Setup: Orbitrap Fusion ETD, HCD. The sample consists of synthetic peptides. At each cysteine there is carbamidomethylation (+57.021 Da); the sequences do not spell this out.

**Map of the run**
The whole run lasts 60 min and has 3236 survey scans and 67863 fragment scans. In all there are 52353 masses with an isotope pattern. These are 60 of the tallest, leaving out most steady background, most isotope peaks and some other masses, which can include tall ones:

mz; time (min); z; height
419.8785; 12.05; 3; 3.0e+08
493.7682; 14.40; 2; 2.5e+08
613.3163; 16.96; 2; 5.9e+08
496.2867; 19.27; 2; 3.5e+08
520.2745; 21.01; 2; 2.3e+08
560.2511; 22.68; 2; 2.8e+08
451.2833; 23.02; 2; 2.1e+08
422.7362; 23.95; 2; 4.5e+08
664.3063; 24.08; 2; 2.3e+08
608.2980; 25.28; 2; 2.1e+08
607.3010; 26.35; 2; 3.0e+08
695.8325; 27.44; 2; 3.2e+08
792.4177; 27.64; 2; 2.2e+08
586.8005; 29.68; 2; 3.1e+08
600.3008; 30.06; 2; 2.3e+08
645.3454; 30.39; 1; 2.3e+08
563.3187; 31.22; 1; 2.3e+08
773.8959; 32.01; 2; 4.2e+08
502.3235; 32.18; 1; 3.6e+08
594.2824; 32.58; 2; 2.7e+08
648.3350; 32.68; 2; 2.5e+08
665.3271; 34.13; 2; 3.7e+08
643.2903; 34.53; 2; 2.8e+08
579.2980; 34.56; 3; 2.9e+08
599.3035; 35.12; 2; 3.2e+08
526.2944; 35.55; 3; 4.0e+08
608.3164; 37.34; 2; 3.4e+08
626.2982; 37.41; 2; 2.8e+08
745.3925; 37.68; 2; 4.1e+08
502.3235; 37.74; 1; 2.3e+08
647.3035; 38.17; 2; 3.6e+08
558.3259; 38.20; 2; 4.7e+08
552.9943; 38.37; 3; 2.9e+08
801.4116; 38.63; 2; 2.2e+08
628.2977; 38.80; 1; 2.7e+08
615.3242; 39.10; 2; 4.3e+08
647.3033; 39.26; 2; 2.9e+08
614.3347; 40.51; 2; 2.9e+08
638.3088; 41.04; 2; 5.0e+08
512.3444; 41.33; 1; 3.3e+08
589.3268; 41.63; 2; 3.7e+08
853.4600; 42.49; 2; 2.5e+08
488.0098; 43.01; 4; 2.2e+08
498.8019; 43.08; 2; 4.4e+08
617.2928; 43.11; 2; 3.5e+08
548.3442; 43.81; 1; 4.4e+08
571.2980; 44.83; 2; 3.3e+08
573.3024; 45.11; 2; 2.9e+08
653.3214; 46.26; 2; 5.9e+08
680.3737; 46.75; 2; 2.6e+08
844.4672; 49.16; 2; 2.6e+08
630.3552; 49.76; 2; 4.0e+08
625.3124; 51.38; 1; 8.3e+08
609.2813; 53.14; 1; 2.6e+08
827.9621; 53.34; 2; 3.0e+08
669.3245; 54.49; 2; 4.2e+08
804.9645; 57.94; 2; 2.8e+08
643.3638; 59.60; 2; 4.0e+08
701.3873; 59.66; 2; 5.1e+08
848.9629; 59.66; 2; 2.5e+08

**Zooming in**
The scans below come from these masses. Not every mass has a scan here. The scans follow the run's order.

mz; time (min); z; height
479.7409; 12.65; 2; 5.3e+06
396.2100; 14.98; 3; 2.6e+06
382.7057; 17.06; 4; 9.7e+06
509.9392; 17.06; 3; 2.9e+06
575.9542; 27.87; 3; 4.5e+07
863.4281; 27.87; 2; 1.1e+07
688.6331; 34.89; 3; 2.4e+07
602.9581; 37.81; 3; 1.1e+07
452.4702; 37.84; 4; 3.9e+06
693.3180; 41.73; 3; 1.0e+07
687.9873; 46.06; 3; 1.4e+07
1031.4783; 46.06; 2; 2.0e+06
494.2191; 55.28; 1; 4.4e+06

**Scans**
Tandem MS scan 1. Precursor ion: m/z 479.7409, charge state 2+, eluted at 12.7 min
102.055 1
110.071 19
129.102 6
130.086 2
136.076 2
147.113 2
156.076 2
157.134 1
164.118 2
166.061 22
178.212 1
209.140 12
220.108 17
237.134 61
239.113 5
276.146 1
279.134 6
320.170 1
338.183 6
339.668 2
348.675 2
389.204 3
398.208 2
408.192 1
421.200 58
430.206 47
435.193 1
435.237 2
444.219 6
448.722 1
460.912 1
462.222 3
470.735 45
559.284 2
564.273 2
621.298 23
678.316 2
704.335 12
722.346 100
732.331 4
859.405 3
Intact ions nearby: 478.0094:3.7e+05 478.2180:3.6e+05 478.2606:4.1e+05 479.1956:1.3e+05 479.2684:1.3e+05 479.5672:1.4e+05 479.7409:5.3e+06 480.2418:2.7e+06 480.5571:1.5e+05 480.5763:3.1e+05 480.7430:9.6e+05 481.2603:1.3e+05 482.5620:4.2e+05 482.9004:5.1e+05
Identified fragments: 279.134 -> y2 +PY, 435.237 -> y3 +R, 564.273 -> y4 +E, 621.298 -> y5 +G, 722.346 -> y6 +T, 859.405 -> y7 +H, 430.206 -> y7++, 237.134 -> b2 +VH, 338.183 -> b3 +T, 389.204 -> b7++, 704.335 -> y6-H2O, 421.200 -> y7-H2O++, 320.170 -> b3-H2O, 209.140 -> a2, 470.735 -> precursor-H2O++, 239.113 -> int. HT, 444.219 -> int. TGER, 102.055 -> imm. E, 110.071 -> imm. H, 136.076 -> imm. Y
Proposed sequence: VHTGERPY
Est. probability: 0.99

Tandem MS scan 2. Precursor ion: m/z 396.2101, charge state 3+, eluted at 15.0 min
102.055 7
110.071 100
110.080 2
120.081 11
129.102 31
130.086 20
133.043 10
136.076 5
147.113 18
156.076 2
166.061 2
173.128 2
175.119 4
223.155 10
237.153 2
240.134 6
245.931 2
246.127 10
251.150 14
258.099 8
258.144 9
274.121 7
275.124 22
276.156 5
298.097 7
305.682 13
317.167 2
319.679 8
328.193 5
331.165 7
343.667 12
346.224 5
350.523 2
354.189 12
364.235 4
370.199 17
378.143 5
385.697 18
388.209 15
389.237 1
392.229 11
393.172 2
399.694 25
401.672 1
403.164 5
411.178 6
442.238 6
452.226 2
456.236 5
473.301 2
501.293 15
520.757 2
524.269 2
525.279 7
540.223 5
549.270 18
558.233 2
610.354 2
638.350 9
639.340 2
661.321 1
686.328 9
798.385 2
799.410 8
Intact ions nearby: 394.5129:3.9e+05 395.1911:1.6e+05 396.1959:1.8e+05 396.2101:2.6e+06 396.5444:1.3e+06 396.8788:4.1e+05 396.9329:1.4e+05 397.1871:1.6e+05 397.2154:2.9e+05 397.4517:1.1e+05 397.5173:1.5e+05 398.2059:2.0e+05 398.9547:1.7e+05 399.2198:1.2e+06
Identified fragments: 147.113 -> y1 +K, 276.156 -> y2 +E, 389.237 -> y3 +L, 549.270 -> y4 +C, 686.328 -> y5 +H, 343.667 -> y5++, 799.410 -> y6 +L, 525.279 -> y8++ +HL, 350.523 -> y8+++, 275.124 -> b2 +HH, 388.209 -> b3 +L, 501.293 -> b4 +L, 251.150 -> b4++, 638.350 -> b5 +H, 319.679 -> b5++, 798.385 -> b6 +C, 399.694 -> b6++, 456.236 -> b7++ +L, 520.757 -> b8++ +E, 129.102 -> y1-H2O, 130.086 -> y1-NH3, 258.144 -> y2-H2O, 370.199 -> b3-H2O, 473.301 -> a4, 610.354 -> a5, 246.127 -> int. CL-CO, 274.121 -> int. CL, 298.097 -> int. HC, 364.235 -> int. HLL, 403.164 -> int. CLE, 411.178 -> int. LHC, 524.269 -> int. LLHC, 540.223 -> int. HCLE, 102.055 -> imm. E, 110.071 -> imm. H, 133.043 -> imm. C(cam)
Proposed sequence: HHLLHCLEK
Est. probability: 0.99

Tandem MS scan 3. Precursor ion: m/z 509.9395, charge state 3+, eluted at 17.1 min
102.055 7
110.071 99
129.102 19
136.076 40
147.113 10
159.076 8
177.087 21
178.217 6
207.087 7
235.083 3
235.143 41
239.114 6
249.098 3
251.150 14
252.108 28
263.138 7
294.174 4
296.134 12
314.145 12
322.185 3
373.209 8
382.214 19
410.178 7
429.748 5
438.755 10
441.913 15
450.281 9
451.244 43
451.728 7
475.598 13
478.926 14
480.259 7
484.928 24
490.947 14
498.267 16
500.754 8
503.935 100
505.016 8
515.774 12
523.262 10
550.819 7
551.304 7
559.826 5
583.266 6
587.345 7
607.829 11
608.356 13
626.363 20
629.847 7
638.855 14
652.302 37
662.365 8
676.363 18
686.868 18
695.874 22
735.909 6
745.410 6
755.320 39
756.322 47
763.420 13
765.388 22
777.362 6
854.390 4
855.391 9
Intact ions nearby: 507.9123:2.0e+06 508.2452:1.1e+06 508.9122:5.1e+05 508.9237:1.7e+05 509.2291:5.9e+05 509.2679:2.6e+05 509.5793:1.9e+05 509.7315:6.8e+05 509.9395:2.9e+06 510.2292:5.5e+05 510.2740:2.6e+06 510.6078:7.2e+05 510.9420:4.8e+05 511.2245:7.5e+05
Identified fragments: 177.087 -> y2 +TG, 314.145 -> y3 +H, 498.267 -> y5 +AI, 626.363 -> y6 +K, 763.420 -> y7 +H, 382.214 -> y7++, 438.755 -> y8++ +I, 638.855 -> y12++, 695.874 -> y13++ +N, 252.108 -> b2 +HN, 410.178 -> b4 +SA, 523.262 -> b5 +L, 652.302 -> b6 +E, 765.388 -> b7 +I, 451.728 -> b8++ +H, 515.774 -> b9++ +K, 607.829 -> b11++ +AI, 676.363 -> b12++ +H, 159.076 -> y2-H2O, 296.134 -> y3-H2O, 480.259 -> y5-H2O, 608.356 -> y6-H2O, 745.410 -> y7-H2O, 373.209 -> y7-H2O++, 429.748 -> y8-H2O++, 550.819 -> y10-H2O++, 629.847 -> y12-H2O++, 686.868 -> y13-H2O++, 235.083 -> b2-NH3, 503.935 -> precursor-H2O+++, 239.114 -> int. HT, 251.150 -> int. IH, 322.185 -> int. AIH, 450.281 -> int. IHKA, 102.055 -> imm. E, 110.071 -> imm. H
Proposed sequence: HNSALEIHKAIHTG
Est. probability: 0.99

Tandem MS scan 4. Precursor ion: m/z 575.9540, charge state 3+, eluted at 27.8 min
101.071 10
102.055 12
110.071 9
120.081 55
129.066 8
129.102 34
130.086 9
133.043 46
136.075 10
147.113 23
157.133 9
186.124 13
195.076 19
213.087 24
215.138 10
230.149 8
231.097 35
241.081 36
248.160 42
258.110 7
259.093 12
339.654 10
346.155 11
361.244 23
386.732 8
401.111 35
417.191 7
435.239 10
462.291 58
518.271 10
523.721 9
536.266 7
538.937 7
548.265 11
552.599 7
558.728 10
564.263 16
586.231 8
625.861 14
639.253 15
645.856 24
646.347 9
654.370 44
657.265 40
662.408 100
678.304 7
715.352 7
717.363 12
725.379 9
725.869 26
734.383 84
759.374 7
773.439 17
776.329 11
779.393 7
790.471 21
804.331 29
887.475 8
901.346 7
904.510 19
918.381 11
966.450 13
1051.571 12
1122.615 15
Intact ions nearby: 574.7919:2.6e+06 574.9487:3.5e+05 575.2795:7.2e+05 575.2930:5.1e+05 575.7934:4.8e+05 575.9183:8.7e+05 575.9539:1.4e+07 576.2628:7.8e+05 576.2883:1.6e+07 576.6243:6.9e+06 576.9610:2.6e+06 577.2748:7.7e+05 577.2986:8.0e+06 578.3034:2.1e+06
Identified fragments: 147.113 -> y1 +K, 248.160 -> y2 +T, 361.244 -> y3 +L, 462.291 -> y4 +T, 662.408 -> y6 +SL, 790.471 -> y7 +Q, 904.510 -> y8 +N, 1051.571 -> y9 +F, 1122.615 -> y10 +A, 625.861 -> y11++ +K, 654.370 -> y12++ +G, 734.383 -> y13++ +C, 259.093 -> b2 +EE, 129.102 -> y1-H2O, 130.086 -> y1-NH3, 230.149 -> y2-H2O, 773.439 -> y7-NH3, 386.732 -> y7-H2O++, 887.475 -> y8-NH3, 645.856 -> y12-NH3++, 725.379 -> y13-H2O++, 725.869 -> y13-NH3++, 241.081 -> b2-H2O, 401.111 -> b3-H2O, 586.231 -> b5-H2O, 657.265 -> b6-H2O, 804.331 -> b7-H2O, 918.381 -> b8-H2O, 523.721 -> b9-H2O++, 102.055 -> a1, 231.097 -> a2, 186.124 -> int. GK, 215.138 -> int. LT, 346.155 -> int. CGK, 417.191 -> int. CGKA, 101.071 -> imm. Q, 120.081 -> imm. F, 133.043 -> imm. C(cam), 646.347 -> y12-NH3++ iso1
Proposed sequence: EECGKAFNQSLTLTK
Est. probability: 0.99

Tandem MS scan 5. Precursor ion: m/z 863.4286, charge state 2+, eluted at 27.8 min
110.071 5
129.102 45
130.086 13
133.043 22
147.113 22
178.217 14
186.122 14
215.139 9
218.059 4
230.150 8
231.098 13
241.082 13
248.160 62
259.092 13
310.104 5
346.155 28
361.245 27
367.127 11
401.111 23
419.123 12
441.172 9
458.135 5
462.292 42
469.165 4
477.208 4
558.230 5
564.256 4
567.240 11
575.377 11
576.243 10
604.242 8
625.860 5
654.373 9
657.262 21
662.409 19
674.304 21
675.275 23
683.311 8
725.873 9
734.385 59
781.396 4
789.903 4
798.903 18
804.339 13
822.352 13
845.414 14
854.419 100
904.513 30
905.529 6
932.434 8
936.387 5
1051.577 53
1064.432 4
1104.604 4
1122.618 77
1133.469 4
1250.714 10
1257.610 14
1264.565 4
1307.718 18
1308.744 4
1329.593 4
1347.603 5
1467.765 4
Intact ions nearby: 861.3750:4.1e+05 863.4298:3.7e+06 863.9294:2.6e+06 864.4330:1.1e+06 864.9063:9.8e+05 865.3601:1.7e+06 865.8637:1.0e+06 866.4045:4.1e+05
Same neutral mass as scan 4, at another charge and at about the same time. Shared peaks include scan 4's y4, y6, y8, y9, y10, y11++, y12++ and y13++.
Identified fragments: 147.113 -> y1 +K, 248.160 -> y2 +T, 361.245 -> y3 +L, 462.292 -> y4 +T, 575.377 -> y5 +L, 662.409 -> y6 +S, 904.513 -> y8 +NQ, 1051.577 -> y9 +F, 1122.618 -> y10 +A, 1250.714 -> y11 +K, 625.860 -> y11++, 1307.718 -> y12 +G, 654.373 -> y12++, 1467.765 -> y13 +C, 734.385 -> y13++, 798.903 -> y14++ +E, 259.092 -> b2 +EE, 419.123 -> b3 +C, 604.242 -> b5 +GK, 675.275 -> b6 +A, 822.352 -> b7 +F, 936.387 -> b8 +N, 576.243 -> b10++ +QS, 1264.565 -> b11 +L, 683.311 -> b12++ +T, 129.102 -> y1-H2O, 130.086 -> y1-NH3, 230.150 -> y2-H2O, 1104.604 -> y10-H2O, 725.873 -> y13-NH3++, 789.903 -> y14-H2O++, 241.082 -> b2-H2O, 401.111 -> b3-H2O, 458.135 -> b4-H2O, 657.262 -> b6-H2O, 804.339 -> b7-H2O, 1133.469 -> b10-H2O, 567.240 -> b10-H2O++, 1347.603 -> b12-H2O, 674.304 -> b12-H2O++, 231.098 -> a2, 854.419 -> precursor-H2O++, 186.122 -> int. GK, 215.139 -> int. LT, 218.059 -> int. CG, 346.155 -> int. CGK, 477.208 -> int. FNQS, 133.043 -> imm. C(cam), 905.529 -> y8 iso1
Proposed sequence: EECGKAFNQSLTLTK
Est. probability: 0.99

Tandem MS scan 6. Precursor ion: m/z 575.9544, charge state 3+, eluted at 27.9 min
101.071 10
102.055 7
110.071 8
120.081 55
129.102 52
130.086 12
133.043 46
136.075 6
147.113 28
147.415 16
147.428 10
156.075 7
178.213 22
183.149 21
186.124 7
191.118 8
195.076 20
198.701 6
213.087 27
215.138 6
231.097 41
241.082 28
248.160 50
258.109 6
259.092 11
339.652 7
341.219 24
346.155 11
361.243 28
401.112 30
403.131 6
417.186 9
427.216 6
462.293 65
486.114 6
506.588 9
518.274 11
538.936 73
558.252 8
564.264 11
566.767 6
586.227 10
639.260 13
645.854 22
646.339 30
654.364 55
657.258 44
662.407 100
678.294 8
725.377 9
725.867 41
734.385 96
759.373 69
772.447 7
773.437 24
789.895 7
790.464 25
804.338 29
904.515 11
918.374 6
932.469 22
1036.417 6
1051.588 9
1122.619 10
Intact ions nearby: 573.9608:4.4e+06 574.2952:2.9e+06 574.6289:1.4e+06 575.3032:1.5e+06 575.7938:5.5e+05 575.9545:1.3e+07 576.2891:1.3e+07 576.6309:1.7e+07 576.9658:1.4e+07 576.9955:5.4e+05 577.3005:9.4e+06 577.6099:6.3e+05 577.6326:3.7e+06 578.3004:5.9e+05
The same precursor as scan 4 and at about the same time. Shared peaks include that scan's y4, y6, y7, y8, y9, y10, y12++ and y13++.
Identified fragments: 147.113 -> y1 +K, 248.160 -> y2 +T, 361.243 -> y3 +L, 462.293 -> y4 +T, 662.407 -> y6 +SL, 790.464 -> y7 +Q, 904.515 -> y8 +N, 1051.588 -> y9 +F, 1122.619 -> y10 +A, 654.364 -> y12++ +GK, 734.385 -> y13++ +C, 259.092 -> b2 +EE, 129.102 -> y1-H2O, 130.086 -> y1-NH3, 772.447 -> y7-H2O, 773.437 -> y7-NH3, 645.854 -> y12-NH3++, 725.377 -> y13-H2O++, 725.867 -> y13-NH3++, 789.895 -> y14-H2O++, 241.082 -> b2-H2O, 401.112 -> b3-H2O, 586.227 -> b5-H2O, 657.258 -> b6-H2O, 804.338 -> b7-H2O, 918.374 -> b8-H2O, 102.055 -> a1, 231.097 -> a2, 186.124 -> int. GK, 215.138 -> int. LT, 346.155 -> int. CGK, 417.186 -> int. CGKA, 101.071 -> imm. Q, 120.081 -> imm. F, 133.043 -> imm. C(cam)
Proposed sequence: EECGKAFNQSLTLTK
Est. probability: 0.99

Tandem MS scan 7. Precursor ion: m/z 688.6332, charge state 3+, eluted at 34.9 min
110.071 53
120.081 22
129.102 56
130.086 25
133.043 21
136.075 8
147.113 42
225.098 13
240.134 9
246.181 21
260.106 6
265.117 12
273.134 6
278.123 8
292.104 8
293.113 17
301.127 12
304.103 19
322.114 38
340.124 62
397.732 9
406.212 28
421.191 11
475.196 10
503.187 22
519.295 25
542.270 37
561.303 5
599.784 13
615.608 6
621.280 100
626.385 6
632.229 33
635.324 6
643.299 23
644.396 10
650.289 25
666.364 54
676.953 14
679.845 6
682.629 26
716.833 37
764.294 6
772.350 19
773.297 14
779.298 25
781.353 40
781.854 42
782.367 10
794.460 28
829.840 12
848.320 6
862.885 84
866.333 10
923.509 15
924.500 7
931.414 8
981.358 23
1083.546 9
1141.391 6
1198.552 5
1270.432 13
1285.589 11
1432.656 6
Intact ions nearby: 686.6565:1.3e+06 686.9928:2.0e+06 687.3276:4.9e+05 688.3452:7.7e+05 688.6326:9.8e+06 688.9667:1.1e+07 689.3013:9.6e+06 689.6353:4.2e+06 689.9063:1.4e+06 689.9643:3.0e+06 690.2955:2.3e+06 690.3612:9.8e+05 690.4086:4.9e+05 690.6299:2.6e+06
Identified fragments: 147.113 -> y1 +K, 246.181 -> y2 +V, 406.212 -> y3 +C, 519.295 -> y4 +L, 666.364 -> y5 +F, 794.460 -> y6 +K, 397.732 -> y6++, 923.509 -> y7 +E, 542.270 -> y8++ +C, 1198.552 -> y9 +D, 599.784 -> y9++, 1285.589 -> y10 +S, 643.299 -> y10++, 1432.656 -> y11 +F, 716.833 -> y11++, 781.353 -> y12++ +E, 862.885 -> y13++ +Y, 931.414 -> y14++ +H, 621.280 -> y14+++, 650.289 -> y15+++ +S, 340.124 -> b3 +DSH, 503.187 -> b4 +Y, 632.229 -> b5 +E, 779.298 -> b6 +F, 866.333 -> b7 +S, 981.358 -> b8 +D, 1141.391 -> b9 +C, 1270.432 -> b10 +E, 773.297 -> b12++ +KF, 829.840 -> b13++ +L, 129.102 -> y1-H2O, 130.086 -> y1-NH3, 772.350 -> y12-H2O++, 322.114 -> b3-H2O, 848.320 -> b7-H2O, 764.294 -> b12-H2O++, 475.196 -> a4, 682.629 -> precursor-H2O+++, 225.098 -> int. SH, 260.106 -> int. CV, 265.117 -> int. YE-CO, 273.134 -> int. HY-CO, 293.113 -> int. YE, 301.127 -> int. HY, 421.191 -> int. FLC, 110.071 -> imm. H, 120.081 -> imm. F, 133.043 -> imm. C(cam), 136.075 -> imm. Y, 781.854 -> y12++ iso1, 782.367 -> y12++ iso2, 924.500 -> y7 iso1
Proposed sequence: DSHYEFSDCEKFLCVK
Est. probability: 0.99

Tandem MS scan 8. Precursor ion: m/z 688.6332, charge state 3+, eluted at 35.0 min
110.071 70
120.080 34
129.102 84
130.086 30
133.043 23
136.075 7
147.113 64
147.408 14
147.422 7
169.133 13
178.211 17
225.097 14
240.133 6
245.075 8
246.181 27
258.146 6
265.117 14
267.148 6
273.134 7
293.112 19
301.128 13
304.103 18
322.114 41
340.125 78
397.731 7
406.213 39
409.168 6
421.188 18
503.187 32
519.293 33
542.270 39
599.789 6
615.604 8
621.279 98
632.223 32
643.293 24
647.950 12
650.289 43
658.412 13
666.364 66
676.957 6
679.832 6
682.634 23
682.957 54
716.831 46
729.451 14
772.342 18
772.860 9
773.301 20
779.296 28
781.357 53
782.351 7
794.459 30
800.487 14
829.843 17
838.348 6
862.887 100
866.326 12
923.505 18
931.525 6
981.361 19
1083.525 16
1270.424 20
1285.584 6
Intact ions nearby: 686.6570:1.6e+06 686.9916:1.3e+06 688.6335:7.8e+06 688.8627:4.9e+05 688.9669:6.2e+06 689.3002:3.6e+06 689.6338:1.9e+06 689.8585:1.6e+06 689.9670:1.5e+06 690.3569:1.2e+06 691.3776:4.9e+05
Same precursor as scan 7 and at about the same time. The peaks in common include scan 7's y9++, y10, y10++, y11++, y12++, y13++, y14+++ and y15+++.
Identified fragments: 147.113 -> y1 +K, 246.181 -> y2 +V, 406.213 -> y3 +C, 519.293 -> y4 +L, 666.364 -> y5 +F, 794.459 -> y6 +K, 397.731 -> y6++, 923.505 -> y7 +E, 1083.525 -> y8 +C, 542.270 -> y8++, 599.789 -> y9++ +D, 1285.584 -> y10 +S, 643.293 -> y10++, 716.831 -> y11++ +F, 781.357 -> y12++ +E, 862.887 -> y13++ +Y, 621.279 -> y14+++ +H, 650.289 -> y15+++ +S, 340.125 -> b3 +DSH, 503.187 -> b4 +Y, 632.223 -> b5 +E, 779.296 -> b6 +F, 866.326 -> b7 +S, 981.361 -> b8 +D, 1270.424 -> b10 +CE, 773.301 -> b12++ +KF, 829.843 -> b13++ +L, 129.102 -> y1-H2O, 130.086 -> y1-NH3, 772.342 -> y12-H2O++, 322.114 -> b3-H2O, 682.634 -> precursor-H2O+++, 682.957 -> precursor-NH3+++, 225.097 -> int. SH, 240.133 -> int. EK-H2O, 258.146 -> int. EK, 265.117 -> int. YE-CO, 273.134 -> int. HY-CO, 293.112 -> int. YE, 301.128 -> int. HY, 421.188 -> int. FLC, 110.071 -> imm. H, 120.080 -> imm. F, 133.043 -> imm. C(cam), 136.075 -> imm. Y
Proposed sequence: DSHYEFSDCEKFLCVK
Est. probability: 0.99

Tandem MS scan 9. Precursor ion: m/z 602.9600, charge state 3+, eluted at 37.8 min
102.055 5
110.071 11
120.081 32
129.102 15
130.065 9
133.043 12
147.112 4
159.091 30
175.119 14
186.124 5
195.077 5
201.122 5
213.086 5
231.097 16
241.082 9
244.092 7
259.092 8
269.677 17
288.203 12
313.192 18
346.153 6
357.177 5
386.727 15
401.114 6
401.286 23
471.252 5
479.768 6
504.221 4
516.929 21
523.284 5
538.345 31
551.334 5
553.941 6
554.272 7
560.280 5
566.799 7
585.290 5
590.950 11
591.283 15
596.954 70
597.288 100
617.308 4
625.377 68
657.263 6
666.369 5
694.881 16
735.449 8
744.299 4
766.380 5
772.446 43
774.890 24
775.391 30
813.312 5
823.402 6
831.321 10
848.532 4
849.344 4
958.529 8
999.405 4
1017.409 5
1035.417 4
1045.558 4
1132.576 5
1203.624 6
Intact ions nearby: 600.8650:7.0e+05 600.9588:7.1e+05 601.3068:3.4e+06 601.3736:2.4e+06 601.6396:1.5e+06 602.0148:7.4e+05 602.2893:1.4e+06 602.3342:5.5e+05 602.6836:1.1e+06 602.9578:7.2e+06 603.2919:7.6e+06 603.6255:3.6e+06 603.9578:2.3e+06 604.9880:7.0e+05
Identified fragments: 175.119 -> y1 +R, 288.203 -> y2 +I, 401.286 -> y3 +L, 538.345 -> y4 +H, 269.677 -> y4++, 625.377 -> y5 +S, 313.192 -> y5++, 772.446 -> y6 +F, 386.727 -> y6++, 958.529 -> y7 +W, 479.768 -> y7++, 1045.558 -> y8 +S, 523.284 -> y8++, 566.799 -> y9++ +S, 1203.624 -> y10 +A, 666.369 -> y11++ +K, 694.881 -> y12++ +G, 774.890 -> y13++ +C, 516.929 -> y13+++, 259.092 -> b2 +EE, 849.344 -> b8, 1035.417 -> b9 +W, 471.252 -> y7-NH3++, 766.380 -> y13-NH3++, 241.082 -> b2-H2O, 401.114 -> b3-H2O, 657.263 -> b6-H2O, 744.299 -> b7-H2O, 1017.409 -> b9-H2O, 102.055 -> a1, 231.097 -> a2, 596.954 -> precursor-H2O+++, 597.288 -> precursor-NH3+++, 186.124 -> int. GK, 346.153 -> int. CGK, 110.071 -> imm. H, 120.081 -> imm. F, 133.043 -> imm. C(cam), 159.091 -> imm. W, 775.391 -> y13++ iso1
Proposed sequence: EECGKASSWFSHLIR
Est. probability: 0.99

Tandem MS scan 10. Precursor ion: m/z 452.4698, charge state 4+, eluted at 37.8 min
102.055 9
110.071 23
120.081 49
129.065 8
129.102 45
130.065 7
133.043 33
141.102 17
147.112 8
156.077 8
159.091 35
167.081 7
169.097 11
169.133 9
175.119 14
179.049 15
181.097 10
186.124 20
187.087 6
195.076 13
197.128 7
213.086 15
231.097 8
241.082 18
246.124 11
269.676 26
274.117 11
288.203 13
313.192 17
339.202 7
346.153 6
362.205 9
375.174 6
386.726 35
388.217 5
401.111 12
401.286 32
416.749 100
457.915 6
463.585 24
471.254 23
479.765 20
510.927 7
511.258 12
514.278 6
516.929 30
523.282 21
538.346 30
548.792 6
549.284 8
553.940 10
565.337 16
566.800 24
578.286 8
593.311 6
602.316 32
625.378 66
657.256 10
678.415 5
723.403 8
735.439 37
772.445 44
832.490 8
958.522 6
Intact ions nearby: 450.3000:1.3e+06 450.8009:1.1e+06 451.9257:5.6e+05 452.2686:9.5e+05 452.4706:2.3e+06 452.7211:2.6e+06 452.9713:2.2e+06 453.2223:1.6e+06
The same neutral mass as scan 9, in a different charge state and at about the same time. Recurring here: that scan's y5++, y6, y6++, y7, y7++, y8++, y9++ and y13+++.
Identified fragments: 175.119 -> y1 +R, 288.203 -> y2 +I, 401.286 -> y3 +L, 538.346 -> y4 +H, 269.676 -> y4++, 625.378 -> y5 +S, 313.192 -> y5++, 772.445 -> y6 +F, 386.726 -> y6++, 958.522 -> y7 +W, 479.765 -> y7++, 523.282 -> y8++ +S, 566.800 -> y9++ +S, 602.316 -> y10++ +A, 463.585 -> y12+++ +GK, 516.929 -> y13+++ +C, 471.254 -> y7-NH3++, 514.278 -> y8-H2O++, 593.311 -> y10-H2O++, 241.082 -> b2-H2O, 401.111 -> b3-H2O, 102.055 -> a1, 231.097 -> a2, 186.124 -> int. GK, 246.124 -> int. SW-CO, 274.117 -> int. SW, 346.153 -> int. CGK, 110.071 -> imm. H, 120.081 -> imm. F, 133.043 -> imm. C(cam), 159.091 -> imm. W
Proposed sequence: EECGKASSWFSHLIR
Est. probability: 0.99

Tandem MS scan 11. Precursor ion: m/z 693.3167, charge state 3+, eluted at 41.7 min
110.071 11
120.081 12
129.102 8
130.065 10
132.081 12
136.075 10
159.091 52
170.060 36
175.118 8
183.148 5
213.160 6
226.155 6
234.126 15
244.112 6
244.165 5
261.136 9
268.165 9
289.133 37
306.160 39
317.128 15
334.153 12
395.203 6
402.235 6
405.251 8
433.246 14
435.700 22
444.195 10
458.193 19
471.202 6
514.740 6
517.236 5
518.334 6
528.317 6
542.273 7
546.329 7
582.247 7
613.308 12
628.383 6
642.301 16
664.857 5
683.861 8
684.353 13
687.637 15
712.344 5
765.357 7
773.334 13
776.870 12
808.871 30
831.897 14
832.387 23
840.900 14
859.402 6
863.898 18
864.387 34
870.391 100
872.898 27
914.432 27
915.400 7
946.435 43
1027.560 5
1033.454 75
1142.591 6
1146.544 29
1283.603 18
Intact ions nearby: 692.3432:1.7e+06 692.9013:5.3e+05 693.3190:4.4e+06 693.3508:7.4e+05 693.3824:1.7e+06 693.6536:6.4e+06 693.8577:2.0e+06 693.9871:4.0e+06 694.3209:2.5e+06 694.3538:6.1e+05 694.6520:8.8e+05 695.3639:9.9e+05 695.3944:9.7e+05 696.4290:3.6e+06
Identified fragments: 175.118 -> y1 +R, 395.203 -> y3 +YG, 542.273 -> y4 +F, 613.308 -> y5 +A, 773.334 -> y6 +C, 870.391 -> y7 +P, 435.700 -> y7++, 1033.454 -> y8 +Y, 517.236 -> y8++, 1146.544 -> y9 +I, 1283.603 -> y10 +H, 642.301 -> y10++, 765.357 -> y12++ +M[Oxidation]V, 808.871 -> y13++ +S, 872.898 -> y14++ +Q, 946.435 -> y15++ +F, 334.153 -> b2 +WF, 776.870 -> y13-CH4SO++, 840.900 -> y14-CH4SO++, 863.898 -> y14-H2O++, 864.387 -> y14-NH3++, 914.432 -> y15-CH4SO++, 458.193 -> b7-NH3++, 514.740 -> b8-NH3++, 306.160 -> a2, 687.637 -> precursor-NH3+++, 471.202 -> int. SM[Oxidation]VH, 110.071 -> imm. H, 120.081 -> imm. F, 136.075 -> imm. Y, 159.091 -> imm. W
Proposed sequence: WFQSM[Oxidation]VHIYPCAFYGR
Est. probability: 0.99

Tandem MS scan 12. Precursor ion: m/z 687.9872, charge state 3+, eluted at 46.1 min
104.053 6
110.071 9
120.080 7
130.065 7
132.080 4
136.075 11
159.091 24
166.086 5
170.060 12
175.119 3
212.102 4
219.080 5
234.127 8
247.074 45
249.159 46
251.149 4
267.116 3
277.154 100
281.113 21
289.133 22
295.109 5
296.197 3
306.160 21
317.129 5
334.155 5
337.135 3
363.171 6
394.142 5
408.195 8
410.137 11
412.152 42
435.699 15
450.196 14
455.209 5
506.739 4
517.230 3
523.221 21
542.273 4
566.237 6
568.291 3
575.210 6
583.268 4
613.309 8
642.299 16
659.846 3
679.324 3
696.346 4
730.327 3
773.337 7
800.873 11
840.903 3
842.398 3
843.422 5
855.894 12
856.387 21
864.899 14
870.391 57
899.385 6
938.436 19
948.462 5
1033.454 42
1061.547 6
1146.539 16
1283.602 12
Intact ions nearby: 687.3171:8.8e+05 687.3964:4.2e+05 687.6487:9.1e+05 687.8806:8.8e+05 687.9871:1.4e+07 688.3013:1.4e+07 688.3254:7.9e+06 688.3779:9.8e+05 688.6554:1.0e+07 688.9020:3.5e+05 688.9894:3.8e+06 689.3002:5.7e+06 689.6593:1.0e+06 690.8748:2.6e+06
Relative to scan 11, the neutral mass is about 15.99 Da lighter. Recurring here: that scan's y6, y7, y7++, y8, y8++, y9, y10 and y10++. Moved by the same mass, divided by the ion's charge: that scan's y13++ to 800.873, y14++ to 864.899, y15++ to 938.436.
Identified fragments: 175.119 -> y1 +R, 542.273 -> y4 +FYG, 613.309 -> y5 +A, 773.337 -> y6 +C, 870.391 -> y7 +P, 435.699 -> y7++, 1033.454 -> y8 +Y, 517.230 -> y8++, 1146.539 -> y9 +I, 1283.602 -> y10 +H, 642.299 -> y10++, 800.873 -> y13++ +SMV, 864.899 -> y14++ +Q, 938.436 -> y15++ +F, 334.155 -> b2 +WF, 855.894 -> y14-H2O++, 856.387 -> y14-NH3++, 899.385 -> b7-NH3, 450.196 -> b7-NH3++, 506.739 -> b8-NH3++, 306.160 -> a2, 219.080 -> int. SM, 249.159 -> int. IY-CO, 251.149 -> int. HI, 277.154 -> int. IY, 363.171 -> int. FQS, 455.209 -> int. SMVH, 104.053 -> imm. M, 110.071 -> imm. H, 120.080 -> imm. F, 136.075 -> imm. Y, 159.091 -> imm. W
Proposed sequence: WFQSMVHIYPCAFYGR
Est. probability: 0.99

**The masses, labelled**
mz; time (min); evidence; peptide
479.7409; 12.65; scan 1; VHTGERPY
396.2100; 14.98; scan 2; HHLLHCLEK
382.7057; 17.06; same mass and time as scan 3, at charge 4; HNSALEIHKAIHTG
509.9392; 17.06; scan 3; HNSALEIHKAIHTG
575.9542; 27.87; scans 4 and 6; EECGKAFNQSLTLTK
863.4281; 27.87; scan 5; EECGKAFNQSLTLTK
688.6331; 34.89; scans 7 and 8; DSHYEFSDCEKFLCVK
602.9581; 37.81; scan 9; EECGKASSWFSHLIR
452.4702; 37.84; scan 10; EECGKASSWFSHLIR
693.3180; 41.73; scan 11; WFQSM[Oxidation]VHIYPCAFYGR
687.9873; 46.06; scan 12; WFQSMVHIYPCAFYGR
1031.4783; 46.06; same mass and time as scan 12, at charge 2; WFQSMVHIYPCAFYGR
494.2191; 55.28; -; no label